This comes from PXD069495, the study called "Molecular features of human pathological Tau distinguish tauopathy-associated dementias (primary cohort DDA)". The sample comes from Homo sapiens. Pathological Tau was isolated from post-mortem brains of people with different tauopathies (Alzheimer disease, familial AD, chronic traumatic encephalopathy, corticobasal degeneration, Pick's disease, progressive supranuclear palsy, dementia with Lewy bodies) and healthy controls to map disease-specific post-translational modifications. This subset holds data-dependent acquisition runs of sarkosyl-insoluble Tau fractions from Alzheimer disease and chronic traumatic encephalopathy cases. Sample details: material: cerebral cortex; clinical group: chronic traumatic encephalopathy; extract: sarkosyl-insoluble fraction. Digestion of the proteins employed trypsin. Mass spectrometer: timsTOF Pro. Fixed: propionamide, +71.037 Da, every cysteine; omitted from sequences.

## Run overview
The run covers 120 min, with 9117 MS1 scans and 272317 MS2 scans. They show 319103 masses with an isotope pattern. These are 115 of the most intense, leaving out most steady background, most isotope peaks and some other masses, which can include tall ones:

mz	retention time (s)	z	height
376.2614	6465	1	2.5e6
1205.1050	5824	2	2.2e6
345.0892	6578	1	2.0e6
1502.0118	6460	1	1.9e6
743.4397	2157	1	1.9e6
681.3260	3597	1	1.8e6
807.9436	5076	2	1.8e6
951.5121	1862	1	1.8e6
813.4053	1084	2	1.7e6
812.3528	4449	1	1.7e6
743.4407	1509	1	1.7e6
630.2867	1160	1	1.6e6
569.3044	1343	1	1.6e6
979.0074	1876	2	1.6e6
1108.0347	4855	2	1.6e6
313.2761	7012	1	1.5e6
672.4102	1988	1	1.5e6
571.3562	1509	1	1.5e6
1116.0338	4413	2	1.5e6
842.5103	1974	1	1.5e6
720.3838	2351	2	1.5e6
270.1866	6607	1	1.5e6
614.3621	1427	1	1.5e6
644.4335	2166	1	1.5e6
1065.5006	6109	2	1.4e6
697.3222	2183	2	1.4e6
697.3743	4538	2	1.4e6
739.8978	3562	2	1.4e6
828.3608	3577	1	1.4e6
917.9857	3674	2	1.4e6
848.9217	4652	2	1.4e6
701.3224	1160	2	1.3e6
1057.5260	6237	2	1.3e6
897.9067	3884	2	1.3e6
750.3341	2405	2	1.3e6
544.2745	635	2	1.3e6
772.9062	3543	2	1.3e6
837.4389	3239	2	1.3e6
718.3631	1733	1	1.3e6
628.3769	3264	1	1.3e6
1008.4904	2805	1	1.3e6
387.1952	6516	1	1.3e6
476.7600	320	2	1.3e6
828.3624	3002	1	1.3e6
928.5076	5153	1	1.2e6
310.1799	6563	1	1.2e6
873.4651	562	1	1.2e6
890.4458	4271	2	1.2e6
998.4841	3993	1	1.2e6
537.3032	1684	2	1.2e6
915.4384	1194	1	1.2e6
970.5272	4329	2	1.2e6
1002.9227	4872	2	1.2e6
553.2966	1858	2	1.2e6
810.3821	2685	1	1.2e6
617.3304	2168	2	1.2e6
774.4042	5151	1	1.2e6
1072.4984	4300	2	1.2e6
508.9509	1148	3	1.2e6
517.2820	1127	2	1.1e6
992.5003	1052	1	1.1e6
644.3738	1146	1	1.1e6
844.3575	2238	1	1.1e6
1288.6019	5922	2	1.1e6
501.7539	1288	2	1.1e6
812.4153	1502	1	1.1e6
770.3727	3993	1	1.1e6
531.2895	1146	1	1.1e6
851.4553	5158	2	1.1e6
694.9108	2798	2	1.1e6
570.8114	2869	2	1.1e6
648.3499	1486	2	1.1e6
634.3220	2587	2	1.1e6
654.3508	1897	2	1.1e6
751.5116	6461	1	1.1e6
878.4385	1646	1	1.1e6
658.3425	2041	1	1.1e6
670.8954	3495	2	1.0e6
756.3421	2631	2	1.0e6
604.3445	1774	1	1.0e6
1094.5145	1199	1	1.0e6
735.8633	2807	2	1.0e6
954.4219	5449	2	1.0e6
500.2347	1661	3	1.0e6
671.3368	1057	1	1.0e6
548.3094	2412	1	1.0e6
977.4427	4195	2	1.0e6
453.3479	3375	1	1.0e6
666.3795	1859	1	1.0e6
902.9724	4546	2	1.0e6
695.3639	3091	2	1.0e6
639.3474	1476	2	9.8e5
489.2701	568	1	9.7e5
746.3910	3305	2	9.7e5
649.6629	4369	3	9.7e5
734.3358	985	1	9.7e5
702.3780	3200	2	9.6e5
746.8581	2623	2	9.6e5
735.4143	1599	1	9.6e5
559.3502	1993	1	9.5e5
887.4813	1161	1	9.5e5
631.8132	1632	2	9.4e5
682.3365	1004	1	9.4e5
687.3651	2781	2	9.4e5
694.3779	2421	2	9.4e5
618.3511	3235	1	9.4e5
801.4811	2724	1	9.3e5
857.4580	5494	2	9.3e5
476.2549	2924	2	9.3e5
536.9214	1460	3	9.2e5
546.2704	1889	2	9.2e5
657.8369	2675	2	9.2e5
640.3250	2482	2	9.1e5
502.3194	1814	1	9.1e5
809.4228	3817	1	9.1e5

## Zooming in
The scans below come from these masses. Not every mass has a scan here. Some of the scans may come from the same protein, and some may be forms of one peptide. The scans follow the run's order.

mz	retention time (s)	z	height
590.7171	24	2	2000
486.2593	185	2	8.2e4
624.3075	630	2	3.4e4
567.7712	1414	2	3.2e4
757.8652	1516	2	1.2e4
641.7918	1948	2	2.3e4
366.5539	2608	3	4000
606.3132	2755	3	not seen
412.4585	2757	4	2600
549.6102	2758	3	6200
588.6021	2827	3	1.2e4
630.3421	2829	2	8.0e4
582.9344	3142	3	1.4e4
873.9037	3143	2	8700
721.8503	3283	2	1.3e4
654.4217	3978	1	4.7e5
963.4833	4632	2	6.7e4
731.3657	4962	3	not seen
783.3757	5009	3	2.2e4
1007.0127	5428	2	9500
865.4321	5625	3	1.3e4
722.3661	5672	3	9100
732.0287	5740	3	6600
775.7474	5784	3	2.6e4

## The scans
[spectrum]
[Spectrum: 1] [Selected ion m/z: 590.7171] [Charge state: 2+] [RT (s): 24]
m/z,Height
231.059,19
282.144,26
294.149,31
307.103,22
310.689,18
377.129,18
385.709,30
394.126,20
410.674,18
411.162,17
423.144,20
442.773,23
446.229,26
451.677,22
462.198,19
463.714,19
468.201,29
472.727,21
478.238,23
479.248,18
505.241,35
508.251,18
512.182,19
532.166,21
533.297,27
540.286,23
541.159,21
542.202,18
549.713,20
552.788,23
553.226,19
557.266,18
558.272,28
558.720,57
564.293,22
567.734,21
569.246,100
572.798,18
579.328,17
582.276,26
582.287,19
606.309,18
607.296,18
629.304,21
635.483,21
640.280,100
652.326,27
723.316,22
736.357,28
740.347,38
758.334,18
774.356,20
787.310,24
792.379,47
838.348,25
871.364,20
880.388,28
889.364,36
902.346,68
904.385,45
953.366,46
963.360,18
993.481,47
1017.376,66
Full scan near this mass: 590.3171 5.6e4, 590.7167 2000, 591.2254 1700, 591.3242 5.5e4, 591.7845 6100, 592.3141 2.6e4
Assignments:
mz,ion
294.149,y2
468.201,y3
569.246,y4
640.280,y5
787.310,y6
902.346,y7
451.677,y7 2+
1017.376,y8
394.126,b3
541.159,b4
723.316,y6-CH4SO
838.348,y7-CH4SO
558.720,precursor-CH4SO 2+
Candidate peptides:
#1 YDDM[Oxidation]ATCM[Oxidation]K (secure, 99%)

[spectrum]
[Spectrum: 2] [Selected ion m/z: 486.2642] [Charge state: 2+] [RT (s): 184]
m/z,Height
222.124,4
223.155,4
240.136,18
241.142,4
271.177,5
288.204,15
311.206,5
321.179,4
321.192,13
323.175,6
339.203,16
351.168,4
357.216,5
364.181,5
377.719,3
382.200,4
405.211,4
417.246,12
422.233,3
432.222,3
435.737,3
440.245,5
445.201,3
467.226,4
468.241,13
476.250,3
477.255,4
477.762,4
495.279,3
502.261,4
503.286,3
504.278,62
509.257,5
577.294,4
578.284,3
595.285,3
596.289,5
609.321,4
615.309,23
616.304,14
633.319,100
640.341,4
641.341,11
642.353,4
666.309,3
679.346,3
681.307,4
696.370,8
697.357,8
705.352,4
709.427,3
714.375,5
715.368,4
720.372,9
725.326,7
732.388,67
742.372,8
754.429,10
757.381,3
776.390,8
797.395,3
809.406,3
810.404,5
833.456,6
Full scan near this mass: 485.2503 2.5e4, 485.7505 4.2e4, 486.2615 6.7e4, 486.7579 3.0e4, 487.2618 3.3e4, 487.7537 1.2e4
Assignments:
mz,ion
288.204,y2
417.246,y3
504.278,y4
633.319,y5
732.388,y6
240.136,b2
339.203,b3
468.241,b4
797.395,b7
271.177,y2-NH3
615.309,y5-H2O
714.375,y6-H2O
715.368,y6-NH3
422.233,y7-NH3 2+
222.124,b2-H2O
321.192,b3-H2O
666.309,b6-H2O
311.206,a3
477.255,precursor-H2O 2+
357.216,int KVE
Candidate peptides:
#1 [Glu->pyro-Glu]-EKVESELR (favoured, 70%)
#2 another sequence or form (outside chance, 30%)

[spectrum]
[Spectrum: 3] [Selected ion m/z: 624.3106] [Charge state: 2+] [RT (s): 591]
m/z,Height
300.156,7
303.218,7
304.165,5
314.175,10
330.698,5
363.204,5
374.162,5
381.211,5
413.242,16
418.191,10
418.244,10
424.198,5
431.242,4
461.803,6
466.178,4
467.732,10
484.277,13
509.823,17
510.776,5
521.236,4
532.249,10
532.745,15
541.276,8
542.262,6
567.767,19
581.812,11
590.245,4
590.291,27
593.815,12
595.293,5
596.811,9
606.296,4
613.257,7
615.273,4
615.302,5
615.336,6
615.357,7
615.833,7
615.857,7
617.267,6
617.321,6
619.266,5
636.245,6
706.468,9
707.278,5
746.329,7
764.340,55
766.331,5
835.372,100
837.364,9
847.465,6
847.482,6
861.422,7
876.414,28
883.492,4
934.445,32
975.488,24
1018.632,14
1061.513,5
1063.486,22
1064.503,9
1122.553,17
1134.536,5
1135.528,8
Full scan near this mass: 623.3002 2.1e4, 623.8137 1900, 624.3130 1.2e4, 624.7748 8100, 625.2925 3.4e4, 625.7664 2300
Assignments:
mz,ion
303.218,y2
418.244,y3
590.291,y5
764.340,y6
835.372,y7
418.191,y7 2+
934.445,y8
467.732,y8 2+
1063.486,y9
532.249,y9 2+
1134.536,y10
567.767,y10 2+
314.175,b3
413.242,b4
484.277,b5
746.329,y6-H2O
374.162,y6-NH3 2+
615.302,precursor-H2O 2+
300.156,int AEV
Candidate peptides:
#1 LAEVACGDDRK (secure, 99%)

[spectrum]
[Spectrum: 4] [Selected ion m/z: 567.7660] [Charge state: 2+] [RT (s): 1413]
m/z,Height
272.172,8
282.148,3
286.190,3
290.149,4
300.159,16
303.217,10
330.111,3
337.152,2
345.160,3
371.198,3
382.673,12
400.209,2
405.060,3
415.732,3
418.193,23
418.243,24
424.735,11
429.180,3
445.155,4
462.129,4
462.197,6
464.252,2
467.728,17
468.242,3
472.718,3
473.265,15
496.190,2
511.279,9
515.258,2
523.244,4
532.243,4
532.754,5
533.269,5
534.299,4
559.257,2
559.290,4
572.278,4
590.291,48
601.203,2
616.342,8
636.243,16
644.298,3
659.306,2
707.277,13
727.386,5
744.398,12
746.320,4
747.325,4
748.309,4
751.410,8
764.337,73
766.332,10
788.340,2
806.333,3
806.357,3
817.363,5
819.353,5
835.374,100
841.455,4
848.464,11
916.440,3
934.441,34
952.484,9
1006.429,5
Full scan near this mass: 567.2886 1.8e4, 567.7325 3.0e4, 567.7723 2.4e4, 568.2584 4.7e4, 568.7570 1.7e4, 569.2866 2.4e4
Against scan 3, the neutral mass is about 113.09 Da lighter. Shared peaks include scan 3's y3, y5, y6, y7, y7 2+, y8, y8 2+ and y9 2+. Moved by the same mass: scan 3's b4 to 300.159 (b3 here), b5 to 371.198 (b4 here).
Assignments:
mz,ion
303.217,y2
418.243,y3
533.269,y4
590.291,y5
764.337,y6
382.673,y6 2+
835.374,y7
418.193,y7 2+
934.441,y8
467.728,y8 2+
532.243,y9 2+
300.159,b3
371.198,b4
286.190,y2-NH3
515.258,y4-H2O
572.278,y5-H2O
746.320,y6-H2O
817.363,y7-H2O
916.440,y8-H2O
523.244,y9-H2O 2+
282.148,b3-H2O
559.257,precursor-NH3 2+
345.160,int VAC
462.129,int CGDD
Candidate peptides:
#1 AEVACGDDRK (secure, 99%)

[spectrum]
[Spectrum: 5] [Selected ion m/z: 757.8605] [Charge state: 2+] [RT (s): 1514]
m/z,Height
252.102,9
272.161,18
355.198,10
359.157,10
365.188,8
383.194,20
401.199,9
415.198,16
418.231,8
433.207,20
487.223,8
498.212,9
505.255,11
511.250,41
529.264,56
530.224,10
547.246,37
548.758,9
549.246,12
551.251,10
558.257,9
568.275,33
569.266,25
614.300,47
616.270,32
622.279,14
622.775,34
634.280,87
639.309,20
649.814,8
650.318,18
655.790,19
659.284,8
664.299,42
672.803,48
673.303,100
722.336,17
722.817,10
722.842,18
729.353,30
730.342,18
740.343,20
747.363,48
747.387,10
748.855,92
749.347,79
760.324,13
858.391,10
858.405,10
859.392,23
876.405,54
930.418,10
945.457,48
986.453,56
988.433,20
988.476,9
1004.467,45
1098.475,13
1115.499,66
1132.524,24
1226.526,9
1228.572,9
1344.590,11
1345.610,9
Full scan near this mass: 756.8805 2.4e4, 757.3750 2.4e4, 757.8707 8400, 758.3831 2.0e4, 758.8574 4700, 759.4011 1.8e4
Assignments:
mz,ion
433.207,y3
547.246,y4
634.280,y5
747.363,y6
876.405,y7
1004.467,y9
1132.524,y10
622.279,y11 2+
1344.590,y12
672.803,y12 2+
722.336,y13 2+
272.161,b3
383.194,b4
511.250,b5
568.275,b6
639.309,b7
415.198,y3-H2O
530.224,y4-NH3
616.270,y5-H2O
729.353,y6-H2O
730.342,y6-NH3
858.391,y7-H2O
930.418,y8-NH3
986.453,y9-H2O
1115.499,y10-NH3
558.257,y10-NH3 2+
1226.526,y11-NH3
664.299,y12-NH3 2+
551.251,b6-NH3
355.198,a4
748.855,precursor-H2O 2+
749.347,precursor-NH3 2+
722.842,y13 2+ isotope
Candidate peptides:
#1 AVTE[Dehydrated]QGAELSNEER (favoured, 80%)
#2 AVT[Dehydrated]EQGAELSNEER (outside chance, 5%)
The site of the modification is ambiguous.

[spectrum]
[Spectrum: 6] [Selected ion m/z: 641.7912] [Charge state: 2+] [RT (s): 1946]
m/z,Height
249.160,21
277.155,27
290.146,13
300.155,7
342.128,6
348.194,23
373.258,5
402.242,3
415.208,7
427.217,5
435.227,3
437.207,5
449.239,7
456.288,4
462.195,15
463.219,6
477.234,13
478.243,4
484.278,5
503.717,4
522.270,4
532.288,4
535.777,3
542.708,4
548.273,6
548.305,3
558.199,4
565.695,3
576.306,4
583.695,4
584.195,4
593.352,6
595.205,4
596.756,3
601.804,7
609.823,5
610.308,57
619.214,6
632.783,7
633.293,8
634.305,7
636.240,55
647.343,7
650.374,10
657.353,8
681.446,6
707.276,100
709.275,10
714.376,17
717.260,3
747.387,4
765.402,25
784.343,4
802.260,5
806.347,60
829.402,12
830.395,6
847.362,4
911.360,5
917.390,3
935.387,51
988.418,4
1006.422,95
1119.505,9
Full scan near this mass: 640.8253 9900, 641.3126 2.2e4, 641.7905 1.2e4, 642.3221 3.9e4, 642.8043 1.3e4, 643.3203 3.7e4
Assignments:
mz,ion
290.146,y2
462.195,y4
636.240,y5
707.276,y6
806.347,y7
935.387,y8
1006.422,y9
503.717,y9 2+
1119.505,y10
277.155,b2
348.194,b3
477.234,b4
576.306,b5
647.343,b6
619.214,y5-NH3
917.390,y8-H2O
988.418,y9-H2O
249.160,a2
449.239,a4
548.305,a5
632.783,precursor-H2O 2+
300.155,int AEV
Candidate peptides:
#1 YLAEVACGDDR (secure, 99%)

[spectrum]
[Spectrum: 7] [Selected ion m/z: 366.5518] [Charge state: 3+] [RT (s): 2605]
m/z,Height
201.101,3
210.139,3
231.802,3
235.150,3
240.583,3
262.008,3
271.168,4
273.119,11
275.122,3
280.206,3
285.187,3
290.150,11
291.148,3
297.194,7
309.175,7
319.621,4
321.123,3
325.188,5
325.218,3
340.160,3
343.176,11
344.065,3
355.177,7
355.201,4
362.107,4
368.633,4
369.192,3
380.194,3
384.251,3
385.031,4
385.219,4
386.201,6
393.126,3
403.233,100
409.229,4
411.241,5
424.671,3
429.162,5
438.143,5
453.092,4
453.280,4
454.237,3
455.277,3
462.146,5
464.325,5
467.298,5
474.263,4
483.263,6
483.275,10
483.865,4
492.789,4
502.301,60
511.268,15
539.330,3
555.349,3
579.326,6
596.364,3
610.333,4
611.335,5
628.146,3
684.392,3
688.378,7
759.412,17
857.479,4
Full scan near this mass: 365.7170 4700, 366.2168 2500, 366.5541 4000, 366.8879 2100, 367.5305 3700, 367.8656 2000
Assignments:
mz,ion
290.150,y2
403.233,y3
502.301,y4
688.378,y5
759.412,y6
492.789,y8 2+
596.364,b5
273.119,y2-NH3
385.219,y3-H2O
386.201,y3-NH3
579.326,b5-NH3
297.194,int KPA
355.177,int PAW
483.275,int KPAW
Candidate peptides:
#1 LKPAWVLDR (secure, 99%)

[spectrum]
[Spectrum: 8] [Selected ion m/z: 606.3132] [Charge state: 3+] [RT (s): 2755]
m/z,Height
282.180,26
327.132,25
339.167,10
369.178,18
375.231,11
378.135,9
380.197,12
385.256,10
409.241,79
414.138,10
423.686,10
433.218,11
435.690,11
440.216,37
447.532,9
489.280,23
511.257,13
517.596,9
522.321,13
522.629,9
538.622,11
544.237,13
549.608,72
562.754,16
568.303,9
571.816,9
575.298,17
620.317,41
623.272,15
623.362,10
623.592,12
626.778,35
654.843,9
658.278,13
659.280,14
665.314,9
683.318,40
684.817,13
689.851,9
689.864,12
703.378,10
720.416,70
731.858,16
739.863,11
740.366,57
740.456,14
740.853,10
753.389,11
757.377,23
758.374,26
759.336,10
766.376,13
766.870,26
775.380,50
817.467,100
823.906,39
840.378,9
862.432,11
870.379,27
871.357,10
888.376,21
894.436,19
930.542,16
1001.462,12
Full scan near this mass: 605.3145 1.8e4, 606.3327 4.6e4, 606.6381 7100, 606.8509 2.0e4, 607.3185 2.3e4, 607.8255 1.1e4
Assignments:
mz,ion
375.231,y3
489.280,y4
620.317,y5
757.377,y6
894.436,y7
626.778,y10 2+
683.318,y11 2+
739.863,y12 2+
775.380,y13 2+
823.906,y14 2+
549.608,y14 3+
766.376,y13-H2O 2+
766.870,y13-NH3 2+
282.180,int IPA
Candidate peptides:
#1 GIPALIENDHHMNSIR (secure, 99%)

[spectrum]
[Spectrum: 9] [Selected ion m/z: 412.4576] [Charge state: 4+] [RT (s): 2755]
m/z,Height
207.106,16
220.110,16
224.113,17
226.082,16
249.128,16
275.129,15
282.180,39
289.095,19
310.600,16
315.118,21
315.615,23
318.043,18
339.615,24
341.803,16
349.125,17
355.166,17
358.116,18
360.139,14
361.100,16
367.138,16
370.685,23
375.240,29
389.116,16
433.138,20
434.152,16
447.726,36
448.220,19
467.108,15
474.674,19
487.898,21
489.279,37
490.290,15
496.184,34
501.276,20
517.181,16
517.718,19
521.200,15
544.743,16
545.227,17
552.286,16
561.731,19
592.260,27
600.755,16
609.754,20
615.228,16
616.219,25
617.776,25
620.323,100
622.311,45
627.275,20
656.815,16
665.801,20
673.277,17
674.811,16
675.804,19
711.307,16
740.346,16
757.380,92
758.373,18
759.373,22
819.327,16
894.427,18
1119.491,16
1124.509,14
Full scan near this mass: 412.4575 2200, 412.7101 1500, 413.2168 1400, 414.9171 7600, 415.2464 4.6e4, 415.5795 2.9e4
Relative to scan 8, the neutral mass is about 170.12 Da lighter. Shared peaks include scan 8's y3, y4, y5, y6 and y7.
Assignments:
mz,ion
375.240,y3
489.279,y4
620.323,y5
757.380,y6
894.427,y7
447.726,y7 2+
282.180,b3
740.346,y6-NH3
370.685,y6-NH3 2+
617.776,y10-H2O 2+
674.811,y11-NH3 2+
367.138,int NDH
496.184,int ENDH
Candidate peptides:
#1 PALIENDHHMNSIR (probable, 90%)

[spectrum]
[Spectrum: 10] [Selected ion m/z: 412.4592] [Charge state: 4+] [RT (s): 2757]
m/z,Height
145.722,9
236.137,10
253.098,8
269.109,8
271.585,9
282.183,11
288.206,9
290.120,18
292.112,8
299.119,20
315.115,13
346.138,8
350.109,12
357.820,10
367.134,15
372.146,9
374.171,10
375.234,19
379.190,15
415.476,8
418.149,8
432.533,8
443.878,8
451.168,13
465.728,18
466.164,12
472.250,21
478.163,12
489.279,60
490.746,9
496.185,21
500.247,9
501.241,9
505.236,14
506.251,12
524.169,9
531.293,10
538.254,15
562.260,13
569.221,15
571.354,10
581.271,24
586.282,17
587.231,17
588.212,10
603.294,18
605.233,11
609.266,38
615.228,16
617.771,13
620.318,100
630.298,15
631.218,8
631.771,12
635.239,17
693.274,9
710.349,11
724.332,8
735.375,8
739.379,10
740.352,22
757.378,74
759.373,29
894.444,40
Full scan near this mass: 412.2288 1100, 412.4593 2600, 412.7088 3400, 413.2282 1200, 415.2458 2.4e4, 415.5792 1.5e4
Same precursor as scan 9 and at about the same time. Recurring here: scan 9's b3, y3, y4, y5, y6 and y7.
Assignments:
mz,ion
288.206,y2
375.234,y3
489.279,y4
620.318,y5
757.378,y6
379.190,y6 2+
894.444,y7
505.236,y8 2+
562.260,y9 2+
282.183,b3
472.250,y4-NH3
236.137,y4-H2O 2+
603.294,y5-NH3
739.379,y6-H2O
740.352,y6-NH3
617.771,y10-H2O 2+
735.375,b7-H2O
269.109,int HM
367.134,int NDH
Candidate peptides:
#1 PALIENDHHMNSIR (secure, 99%)

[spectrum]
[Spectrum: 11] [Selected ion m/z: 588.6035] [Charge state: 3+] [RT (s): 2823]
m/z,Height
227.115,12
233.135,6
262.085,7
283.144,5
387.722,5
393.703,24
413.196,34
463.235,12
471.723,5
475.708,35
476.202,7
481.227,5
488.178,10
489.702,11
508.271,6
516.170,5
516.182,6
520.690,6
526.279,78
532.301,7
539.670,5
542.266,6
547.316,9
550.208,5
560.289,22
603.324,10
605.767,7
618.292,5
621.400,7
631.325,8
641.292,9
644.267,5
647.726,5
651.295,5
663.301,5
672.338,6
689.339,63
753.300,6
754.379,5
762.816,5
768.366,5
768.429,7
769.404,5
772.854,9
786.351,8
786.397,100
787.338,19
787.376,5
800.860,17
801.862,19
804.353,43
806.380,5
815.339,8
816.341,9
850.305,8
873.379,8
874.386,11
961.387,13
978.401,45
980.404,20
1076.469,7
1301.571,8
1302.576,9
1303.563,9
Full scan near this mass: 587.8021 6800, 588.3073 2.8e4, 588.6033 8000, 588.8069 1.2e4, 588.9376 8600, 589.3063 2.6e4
Assignments:
mz,ion
227.115,y2
413.196,y3
526.279,y4
689.339,y5
786.397,y6
393.703,y6 2+
1301.571,y10
651.295,y10 2+
800.860,y13 2+
463.235,b4
560.289,b5
804.353,b7
978.401,b8
489.702,b8 2+
508.271,y4-H2O
542.266,b5-H2O
786.351,b7-H2O
787.338,b7-NH3
961.387,b8-NH3
516.182,int PEDC
631.325,int PYLWA
1302.576,y10 isotope
Candidate peptides:
#1 YGNKPEDCPYLWAH (secure, 99%)

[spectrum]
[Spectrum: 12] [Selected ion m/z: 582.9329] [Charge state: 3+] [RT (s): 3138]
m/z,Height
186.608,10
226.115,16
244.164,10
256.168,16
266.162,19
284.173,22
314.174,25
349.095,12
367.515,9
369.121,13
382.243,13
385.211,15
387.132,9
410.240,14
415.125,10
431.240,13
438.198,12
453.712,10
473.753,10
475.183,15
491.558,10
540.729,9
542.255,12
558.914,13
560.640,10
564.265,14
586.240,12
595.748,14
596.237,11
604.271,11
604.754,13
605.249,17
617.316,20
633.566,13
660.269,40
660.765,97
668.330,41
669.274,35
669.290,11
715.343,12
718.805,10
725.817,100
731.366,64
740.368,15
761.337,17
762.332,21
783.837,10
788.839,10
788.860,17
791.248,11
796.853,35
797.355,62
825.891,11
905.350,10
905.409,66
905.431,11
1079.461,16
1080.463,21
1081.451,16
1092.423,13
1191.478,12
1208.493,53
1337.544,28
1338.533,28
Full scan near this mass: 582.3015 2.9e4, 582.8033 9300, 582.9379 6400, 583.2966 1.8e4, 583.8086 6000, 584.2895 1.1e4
Assignments:
mz,ion
284.173,y2
431.240,y3
617.316,y4
731.366,y5
905.409,y6
1079.461,y7
1208.493,y8
604.754,y8 2+
1337.544,y9
669.274,y9 2+
725.817,y10 2+
761.337,y11 2+
796.853,y12 2+
226.115,b3
410.240,b5
668.330,b7
266.162,y2-H2O
1191.478,y8-NH3
595.748,y8-H2O 2+
596.237,y8-NH3 2+
660.269,y9-H2O 2+
660.765,y9-NH3 2+
382.243,a5
256.168,int AAI
314.174,int AIE
385.211,int AAIE
797.355,y12 2+ isotope
1080.463,y7 isotope
Candidate peptides:
#1 GPAAIEECCNWFHK (secure, 99%)

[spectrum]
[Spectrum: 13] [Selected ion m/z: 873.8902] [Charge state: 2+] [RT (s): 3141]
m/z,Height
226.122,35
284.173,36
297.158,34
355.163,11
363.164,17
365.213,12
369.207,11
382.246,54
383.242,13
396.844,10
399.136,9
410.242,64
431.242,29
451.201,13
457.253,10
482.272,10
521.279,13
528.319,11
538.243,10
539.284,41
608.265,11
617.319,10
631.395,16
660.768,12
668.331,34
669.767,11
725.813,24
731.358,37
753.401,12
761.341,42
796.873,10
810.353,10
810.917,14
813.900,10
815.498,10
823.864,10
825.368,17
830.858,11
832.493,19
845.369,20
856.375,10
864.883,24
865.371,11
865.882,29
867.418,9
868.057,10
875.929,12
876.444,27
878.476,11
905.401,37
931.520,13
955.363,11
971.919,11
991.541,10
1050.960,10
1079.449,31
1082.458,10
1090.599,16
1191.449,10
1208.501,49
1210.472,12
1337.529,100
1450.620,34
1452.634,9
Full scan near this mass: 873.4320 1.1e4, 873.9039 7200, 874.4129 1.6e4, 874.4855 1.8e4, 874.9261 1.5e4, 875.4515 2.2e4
Same neutral mass as scan 12, in a different charge state and at about the same time. Shared peaks include that scan's y4, y5, y6, y7, y8, y9, y10 2+ and y11 2+.
Assignments:
mz,ion
284.173,y2
431.242,y3
617.319,y4
731.358,y5
905.401,y6
1079.449,y7
1208.501,y8
1337.529,y9
1450.620,y10
725.813,y10 2+
761.341,y11 2+
845.369,y13 2+
226.122,b3
297.158,b4
410.242,b5
539.284,b6
668.331,b7
1191.449,y8-NH3
660.768,y9-NH3 2+
521.279,b6-H2O
382.246,a5
864.883,precursor-H2O 2+
865.371,precursor-NH3 2+
Candidate peptides:
#1 GPAAIEECCNWFHK (secure, 99%)

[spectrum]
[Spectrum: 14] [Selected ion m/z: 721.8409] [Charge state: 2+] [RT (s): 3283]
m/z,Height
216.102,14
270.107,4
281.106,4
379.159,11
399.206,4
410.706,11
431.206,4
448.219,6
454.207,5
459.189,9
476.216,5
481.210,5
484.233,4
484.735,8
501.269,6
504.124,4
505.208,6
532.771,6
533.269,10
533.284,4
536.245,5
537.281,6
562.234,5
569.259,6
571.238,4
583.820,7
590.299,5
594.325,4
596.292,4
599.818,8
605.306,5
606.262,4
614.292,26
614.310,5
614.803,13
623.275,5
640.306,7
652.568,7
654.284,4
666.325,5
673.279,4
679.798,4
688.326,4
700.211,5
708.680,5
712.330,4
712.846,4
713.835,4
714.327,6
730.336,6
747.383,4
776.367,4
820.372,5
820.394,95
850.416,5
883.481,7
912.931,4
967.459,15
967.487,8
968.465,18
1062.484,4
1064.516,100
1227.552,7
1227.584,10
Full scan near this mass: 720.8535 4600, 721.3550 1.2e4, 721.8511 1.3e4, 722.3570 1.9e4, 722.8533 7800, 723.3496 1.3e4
Assignments:
mz,ion
537.281,y4
666.325,y5
820.394,y7
410.706,y7 2+
967.459,y8
484.233,y8 2+
1064.516,y9
532.771,y9 2+
1227.584,y10
614.292,y10 2+
216.102,b2
379.159,b3
476.216,b4
623.275,b5
459.189,b4-NH3
606.262,b5-NH3
448.219,a4
712.846,precursor-H2O 2+
399.206,int PFPG
968.465,y8 isotope
Candidate peptides:
#1 TNYPFPGETFNR (secure, 99%)

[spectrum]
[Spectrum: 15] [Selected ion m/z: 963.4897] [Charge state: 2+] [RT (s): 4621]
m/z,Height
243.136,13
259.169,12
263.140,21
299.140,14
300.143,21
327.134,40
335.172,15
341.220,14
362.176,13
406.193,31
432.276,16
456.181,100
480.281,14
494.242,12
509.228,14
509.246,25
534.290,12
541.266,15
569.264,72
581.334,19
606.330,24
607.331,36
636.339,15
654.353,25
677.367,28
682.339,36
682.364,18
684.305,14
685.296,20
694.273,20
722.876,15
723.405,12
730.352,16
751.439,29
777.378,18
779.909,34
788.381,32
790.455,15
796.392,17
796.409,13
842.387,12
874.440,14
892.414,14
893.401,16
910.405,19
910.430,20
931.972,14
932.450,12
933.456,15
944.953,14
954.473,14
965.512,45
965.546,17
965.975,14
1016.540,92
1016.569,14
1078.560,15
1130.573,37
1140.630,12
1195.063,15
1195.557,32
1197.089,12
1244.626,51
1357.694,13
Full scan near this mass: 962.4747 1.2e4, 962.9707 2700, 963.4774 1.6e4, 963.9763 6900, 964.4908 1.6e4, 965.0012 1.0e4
Assignments:
mz,ion
432.276,y4
606.330,y5
677.367,y6
790.455,y7
1016.540,y9
1130.573,y10
1244.626,y11
1357.694,y12
327.134,b2
456.181,b3
569.264,b4
682.339,b5
796.392,b6
910.430,b7
892.414,b7-H2O
893.401,b7-NH3
299.140,a2
541.266,a4
654.353,a5
954.473,precursor-H2O 2+
243.136,int EI
341.220,int ILN
Candidate peptides:
#1 YYEILNNPELACTLAK (secure, 99%)

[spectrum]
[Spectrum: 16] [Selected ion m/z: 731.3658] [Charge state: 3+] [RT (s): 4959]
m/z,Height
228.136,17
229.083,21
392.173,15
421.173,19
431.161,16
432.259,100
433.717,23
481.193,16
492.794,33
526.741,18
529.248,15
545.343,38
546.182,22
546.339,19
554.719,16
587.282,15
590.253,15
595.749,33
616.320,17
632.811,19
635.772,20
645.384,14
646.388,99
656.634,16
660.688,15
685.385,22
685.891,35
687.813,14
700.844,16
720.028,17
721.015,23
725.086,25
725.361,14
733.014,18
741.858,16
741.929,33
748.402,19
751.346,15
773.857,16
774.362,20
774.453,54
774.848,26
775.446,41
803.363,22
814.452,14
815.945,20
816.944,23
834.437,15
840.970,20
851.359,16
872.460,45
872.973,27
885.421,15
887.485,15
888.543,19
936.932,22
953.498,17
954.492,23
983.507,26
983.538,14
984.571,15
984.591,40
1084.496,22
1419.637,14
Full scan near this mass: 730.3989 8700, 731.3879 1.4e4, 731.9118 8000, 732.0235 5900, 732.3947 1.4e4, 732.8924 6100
Assignments:
mz,ion
432.259,y4
545.343,y5
646.388,y6
774.453,y7
984.591,y9
492.794,y9 2+
685.385,y12 2+
741.929,y13 2+
773.857,b13 2+
595.749,b10-H2O 2+
725.361,precursor-H2O 3+
685.891,y12 2+ isotope
774.362,b13 2+ isotope
Candidate peptides:
#1 [Formyl]-ESGYNMIHFTPLQTLGLSR (outside chance, 30%)
#2 ES[Formyl]GYNMIHFTPLQTLGLSR (outside chance, 5%)
#3 another sequence or form (favoured, 65%)
The site of the modification is ambiguous.

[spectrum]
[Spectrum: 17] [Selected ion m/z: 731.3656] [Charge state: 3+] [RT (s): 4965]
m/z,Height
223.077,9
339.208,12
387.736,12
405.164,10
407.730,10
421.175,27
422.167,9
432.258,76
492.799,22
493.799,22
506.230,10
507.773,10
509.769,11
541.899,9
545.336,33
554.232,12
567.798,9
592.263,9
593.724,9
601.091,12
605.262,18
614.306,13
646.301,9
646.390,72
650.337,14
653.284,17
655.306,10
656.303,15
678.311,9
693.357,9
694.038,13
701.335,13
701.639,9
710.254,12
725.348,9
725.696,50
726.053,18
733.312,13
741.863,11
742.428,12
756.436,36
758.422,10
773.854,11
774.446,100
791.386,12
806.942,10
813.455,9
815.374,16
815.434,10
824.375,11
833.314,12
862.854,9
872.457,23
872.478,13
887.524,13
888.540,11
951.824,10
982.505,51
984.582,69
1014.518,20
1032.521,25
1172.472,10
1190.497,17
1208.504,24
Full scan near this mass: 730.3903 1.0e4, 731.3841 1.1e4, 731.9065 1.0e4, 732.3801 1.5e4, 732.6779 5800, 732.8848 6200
Assignments:
mz,ion
432.258,y4
545.336,y5
646.390,y6
774.446,y7
887.524,y8
984.582,y9
492.799,y9 2+
710.254,b6
554.232,b9 2+
1208.504,b10
653.284,b11 2+
773.854,b13 2+
824.375,b14 2+
756.436,y7-H2O
1190.497,b10-H2O
815.374,b14-H2O 2+
725.696,precursor-NH3 3+
422.167,int SGYN
Candidate peptides:
#1 [Formyl]-ESGYNMIHFTPLQTLGLSR (outside chance, 20%)
#2 ES[Formyl]GYNMIHFTPLQTLGLSR (outside chance, 10%)
#3 another sequence or form (favoured, 70%)
The site of the modification is ambiguous.

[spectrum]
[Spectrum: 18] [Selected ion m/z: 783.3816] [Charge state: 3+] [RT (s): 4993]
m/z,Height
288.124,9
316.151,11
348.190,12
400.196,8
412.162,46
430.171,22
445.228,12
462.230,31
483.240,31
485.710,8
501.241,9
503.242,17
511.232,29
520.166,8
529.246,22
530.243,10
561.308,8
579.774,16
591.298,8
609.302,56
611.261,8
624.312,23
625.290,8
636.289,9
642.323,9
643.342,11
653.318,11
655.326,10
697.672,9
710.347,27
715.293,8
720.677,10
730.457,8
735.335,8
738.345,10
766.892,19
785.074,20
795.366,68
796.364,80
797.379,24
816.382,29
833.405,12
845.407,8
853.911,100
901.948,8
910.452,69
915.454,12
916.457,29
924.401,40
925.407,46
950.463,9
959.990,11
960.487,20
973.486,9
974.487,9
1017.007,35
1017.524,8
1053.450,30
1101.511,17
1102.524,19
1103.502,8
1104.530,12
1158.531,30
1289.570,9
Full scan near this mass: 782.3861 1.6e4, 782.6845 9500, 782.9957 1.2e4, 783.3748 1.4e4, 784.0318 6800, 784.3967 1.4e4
Assignments:
mz,ion
348.190,y3
503.242,y9 2+
1104.530,y10
710.347,y13 2+
766.892,y14 2+
853.911,y15 2+
910.452,y16 2+
959.990,y17 2+
1017.007,y18 2+
430.171,b3
529.246,b4
642.323,b5
816.382,b6
1101.511,b19 2+
845.407,y15-NH3 2+
901.948,y16-NH3 2+
412.162,b3-H2O
511.232,b4-H2O
624.312,b5-H2O
625.290,b5-NH3
316.151,int TDV
400.196,int WNV
960.487,y17 2+ isotope
Candidate peptides:
#1 EWNVICITDVVYNHTAANSK (secure, 99%)

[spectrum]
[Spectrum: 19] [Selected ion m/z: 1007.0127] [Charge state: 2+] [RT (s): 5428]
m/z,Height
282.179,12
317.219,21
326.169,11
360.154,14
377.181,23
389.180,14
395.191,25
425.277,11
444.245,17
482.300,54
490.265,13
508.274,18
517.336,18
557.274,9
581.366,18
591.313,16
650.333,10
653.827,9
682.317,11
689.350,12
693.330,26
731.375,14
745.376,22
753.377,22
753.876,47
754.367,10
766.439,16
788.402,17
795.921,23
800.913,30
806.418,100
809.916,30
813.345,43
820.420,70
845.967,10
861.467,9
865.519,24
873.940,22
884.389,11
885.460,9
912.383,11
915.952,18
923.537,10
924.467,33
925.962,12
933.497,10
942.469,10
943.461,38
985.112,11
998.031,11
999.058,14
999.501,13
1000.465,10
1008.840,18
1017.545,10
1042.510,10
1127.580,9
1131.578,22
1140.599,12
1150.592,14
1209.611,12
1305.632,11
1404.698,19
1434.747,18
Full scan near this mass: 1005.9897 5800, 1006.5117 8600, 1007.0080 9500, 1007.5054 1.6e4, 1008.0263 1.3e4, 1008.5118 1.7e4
Assignments:
mz,ion
395.191,y3
508.274,y4
693.330,b7
806.418,b8
1131.578,b11
1305.632,b12
1404.698,b13
753.377,b14 2+
809.916,b15 2+
873.940,b16 2+
924.467,b17 2+
377.181,y3-H2O
490.265,y4-H2O
591.313,y5-H2O
788.402,b8-H2O
885.460,b9-H2O
800.913,b15-H2O 2+
915.952,b17-NH3 2+
326.169,int PLD
444.245,int TLQT
Candidate peptides:
#1 VGADNHVLPLDCVTLQTF (secure, 99%)

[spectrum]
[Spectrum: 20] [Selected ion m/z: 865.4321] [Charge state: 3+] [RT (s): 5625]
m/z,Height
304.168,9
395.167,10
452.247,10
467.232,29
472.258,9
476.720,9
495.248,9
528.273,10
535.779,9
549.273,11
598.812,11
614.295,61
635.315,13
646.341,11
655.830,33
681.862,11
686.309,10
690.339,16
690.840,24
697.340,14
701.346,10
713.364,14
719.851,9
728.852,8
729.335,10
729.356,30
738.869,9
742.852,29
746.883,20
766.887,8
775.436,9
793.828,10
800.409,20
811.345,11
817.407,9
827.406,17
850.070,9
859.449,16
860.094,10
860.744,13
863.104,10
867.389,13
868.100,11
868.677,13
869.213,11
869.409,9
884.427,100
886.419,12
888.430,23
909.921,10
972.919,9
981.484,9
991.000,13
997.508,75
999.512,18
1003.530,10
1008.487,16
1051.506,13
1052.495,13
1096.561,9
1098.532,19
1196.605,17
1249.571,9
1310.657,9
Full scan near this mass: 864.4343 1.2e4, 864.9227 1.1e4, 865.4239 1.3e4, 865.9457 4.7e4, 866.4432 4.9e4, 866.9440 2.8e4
Assignments:
mz,ion
614.295,y4
713.364,y5
827.406,y6
884.427,y7
997.508,y8
549.273,b9 2+
1196.605,b10
598.812,b10 2+
1310.657,b11
655.830,b11 2+
742.852,b12 2+
991.000,b17 2+
690.840,y11-H2O 2+
1008.487,b8-H2O
395.167,int HQE
Candidate peptides:
#1 LINYHQEQAVNCLLGNVFYER (secure, 99%)

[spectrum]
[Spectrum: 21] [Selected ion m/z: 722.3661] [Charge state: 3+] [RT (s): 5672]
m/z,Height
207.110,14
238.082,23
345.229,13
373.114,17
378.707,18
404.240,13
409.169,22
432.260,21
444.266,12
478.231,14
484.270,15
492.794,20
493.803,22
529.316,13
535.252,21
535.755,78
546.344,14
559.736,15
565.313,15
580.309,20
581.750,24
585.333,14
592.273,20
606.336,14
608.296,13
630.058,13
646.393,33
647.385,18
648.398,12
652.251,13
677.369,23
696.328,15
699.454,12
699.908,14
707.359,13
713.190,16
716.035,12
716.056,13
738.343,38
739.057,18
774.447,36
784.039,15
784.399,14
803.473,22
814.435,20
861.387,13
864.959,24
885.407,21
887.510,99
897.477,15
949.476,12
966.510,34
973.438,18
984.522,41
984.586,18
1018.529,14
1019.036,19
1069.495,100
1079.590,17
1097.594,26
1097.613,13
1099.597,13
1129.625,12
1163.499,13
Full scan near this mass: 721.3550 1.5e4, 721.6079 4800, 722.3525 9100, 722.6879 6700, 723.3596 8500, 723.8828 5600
Assignments:
mz,ion
432.260,y4
646.393,y6
774.447,y7
444.266,y8 2+
984.586,y9
492.794,y9 2+
864.959,y15 2+
1018.529,y18 2+
696.328,b12 2+
1163.499,b10-H2O
1019.036,y18 2+ isotope
Candidate peptides:
#1 ESGYN[Deamidated]MIHFTPLQTLGLSR (favoured, 75%)
#2 another sequence or form (outside chance, 25%)

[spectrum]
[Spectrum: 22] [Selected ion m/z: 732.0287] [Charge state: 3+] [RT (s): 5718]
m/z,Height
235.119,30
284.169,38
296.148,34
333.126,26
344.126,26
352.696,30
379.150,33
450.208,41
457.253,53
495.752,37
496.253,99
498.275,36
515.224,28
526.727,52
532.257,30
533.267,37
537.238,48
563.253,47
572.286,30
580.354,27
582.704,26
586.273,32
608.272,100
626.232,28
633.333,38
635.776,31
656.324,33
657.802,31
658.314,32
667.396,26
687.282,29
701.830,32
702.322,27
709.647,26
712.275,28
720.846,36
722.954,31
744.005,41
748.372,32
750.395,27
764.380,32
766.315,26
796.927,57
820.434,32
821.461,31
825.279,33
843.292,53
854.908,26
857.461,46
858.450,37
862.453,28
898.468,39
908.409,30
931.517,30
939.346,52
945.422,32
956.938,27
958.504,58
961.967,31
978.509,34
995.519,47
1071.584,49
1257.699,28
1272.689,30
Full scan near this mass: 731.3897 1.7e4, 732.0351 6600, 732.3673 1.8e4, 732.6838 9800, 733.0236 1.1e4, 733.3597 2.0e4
Assignments:
mz,ion
496.253,y4
857.461,y7
958.504,y8
1071.584,y9
379.150,b3
Candidate peptides:
#1 FGCTVDMNIALTTFIPHDK (probable, 90%)

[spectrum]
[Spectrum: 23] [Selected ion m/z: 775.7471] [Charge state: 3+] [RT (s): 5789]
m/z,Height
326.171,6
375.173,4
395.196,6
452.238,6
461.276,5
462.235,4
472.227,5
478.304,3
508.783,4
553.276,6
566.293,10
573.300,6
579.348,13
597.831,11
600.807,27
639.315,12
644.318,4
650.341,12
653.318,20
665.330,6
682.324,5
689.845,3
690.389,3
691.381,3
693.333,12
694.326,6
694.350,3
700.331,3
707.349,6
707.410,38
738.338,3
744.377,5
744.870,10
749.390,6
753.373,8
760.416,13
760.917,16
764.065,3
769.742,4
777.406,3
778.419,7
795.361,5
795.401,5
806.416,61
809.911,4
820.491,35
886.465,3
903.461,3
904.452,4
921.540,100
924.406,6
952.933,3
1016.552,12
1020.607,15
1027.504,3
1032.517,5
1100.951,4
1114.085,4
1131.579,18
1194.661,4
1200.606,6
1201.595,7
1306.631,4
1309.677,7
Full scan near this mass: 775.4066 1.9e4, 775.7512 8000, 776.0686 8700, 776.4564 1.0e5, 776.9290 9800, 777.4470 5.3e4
Relative to scan 19, the neutral mass is about 312.21 Da heavier. Shared peaks include scan 19's b7, b8, b11, b14 2+ and b15 2+. Moved by the same mass: scan 19's y3 to 707.410 (y6 here), y4 to 820.491 (y7 here).
Assignments:
mz,ion
478.304,y4
579.348,y5
707.410,y6
820.491,y7
921.540,y8
461.276,y8 2+
1020.607,y9
1194.661,y10
597.831,y10 2+
1309.677,y11
760.416,y13 2+
693.333,b7
806.416,b8
903.461,b9
452.238,b9 2+
1016.552,b10
508.783,b10 2+
1131.579,b11
566.293,b11 2+
653.318,b12 2+
753.373,b14 2+
809.911,b15 2+
690.389,y6-NH3
395.196,b8-NH3 2+
644.318,b12-H2O 2+
744.377,b14-H2O 2+
744.870,b14-NH3 2+
778.419,a8
769.742,precursor-H2O 3+
326.171,int PLD
700.331,int PLDCVT
760.917,y13 2+ isotope
Candidate peptides:
#1 VGADNHVLPLDCVTLQTFLAK (secure, 99%)

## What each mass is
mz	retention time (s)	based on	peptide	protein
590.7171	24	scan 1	YDDM[Oxidation]ATCM[Oxidation]K	YWHAQ
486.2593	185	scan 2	[Glu->pyro-Glu]-EKVESELR (uncertain)	YWHAQ, if the peptide is right
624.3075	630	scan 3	LAEVACGDDRK	YWHAQ
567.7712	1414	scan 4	AEVACGDDRK	YWHAQ
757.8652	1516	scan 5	AVTE[Dehydrated]QGAELSNEER (site uncertain)	YWHAQ
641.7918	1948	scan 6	YLAEVACGDDR	YWHAQ
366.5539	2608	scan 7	LKPAWVLDR	AGL
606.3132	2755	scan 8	GIPALIENDHHMNSIR	AGL
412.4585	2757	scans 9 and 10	PALIENDHHMNSIR	AGL
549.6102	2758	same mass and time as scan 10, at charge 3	PALIENDHHMNSIR	AGL
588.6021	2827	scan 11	YGNKPEDCPYLWAH	AGL
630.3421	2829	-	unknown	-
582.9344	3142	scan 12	GPAAIEECCNWFHK	AGL
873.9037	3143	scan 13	GPAAIEECCNWFHK	AGL
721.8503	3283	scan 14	TNYPFPGETFNR	AGL
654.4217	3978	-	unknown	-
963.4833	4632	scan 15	YYEILNNPELACTLAK	YWHAQ
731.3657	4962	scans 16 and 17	[Formyl]-ESGYNMIHFTPLQTLGLSR (only a guess)	AGL, if the peptide is right
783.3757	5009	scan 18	EWNVICITDVVYNHTAANSK	AGL
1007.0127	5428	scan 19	VGADNHVLPLDCVTLQTF	AGL
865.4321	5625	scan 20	LINYHQEQAVNCLLGNVFYER	AGL
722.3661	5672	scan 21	ESGYN[Deamidated]MIHFTPLQTLGLSR (uncertain)	AGL, if the peptide is right
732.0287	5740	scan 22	FGCTVDMNIALTTFIPHDK	AGL
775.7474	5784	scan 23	VGADNHVLPLDCVTLQTFLAK	AGL

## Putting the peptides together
- Scans 1, 3, 4, 5, 6 and 15: 6 peptides of 14-3-3 protein theta (YWHAQ, P27348). These scans cover residues 19-41, 128-139 and 178-193 of its 245 residues. Scan 2 may belong here too.
- Scans 7, 8, 9, 10, 11, 12, 13, 14, 18, 19, 20, 22 and 23: 11 peptides of Glycogen debranching enzyme (AGL, P35573). These scans cover residues 48-59, 115-135, 207-226, 244-252, 270-285, 344-376, 388-408 and 495-508 of its 1532 residues. Scans 16, 17 and 21 may belong here too.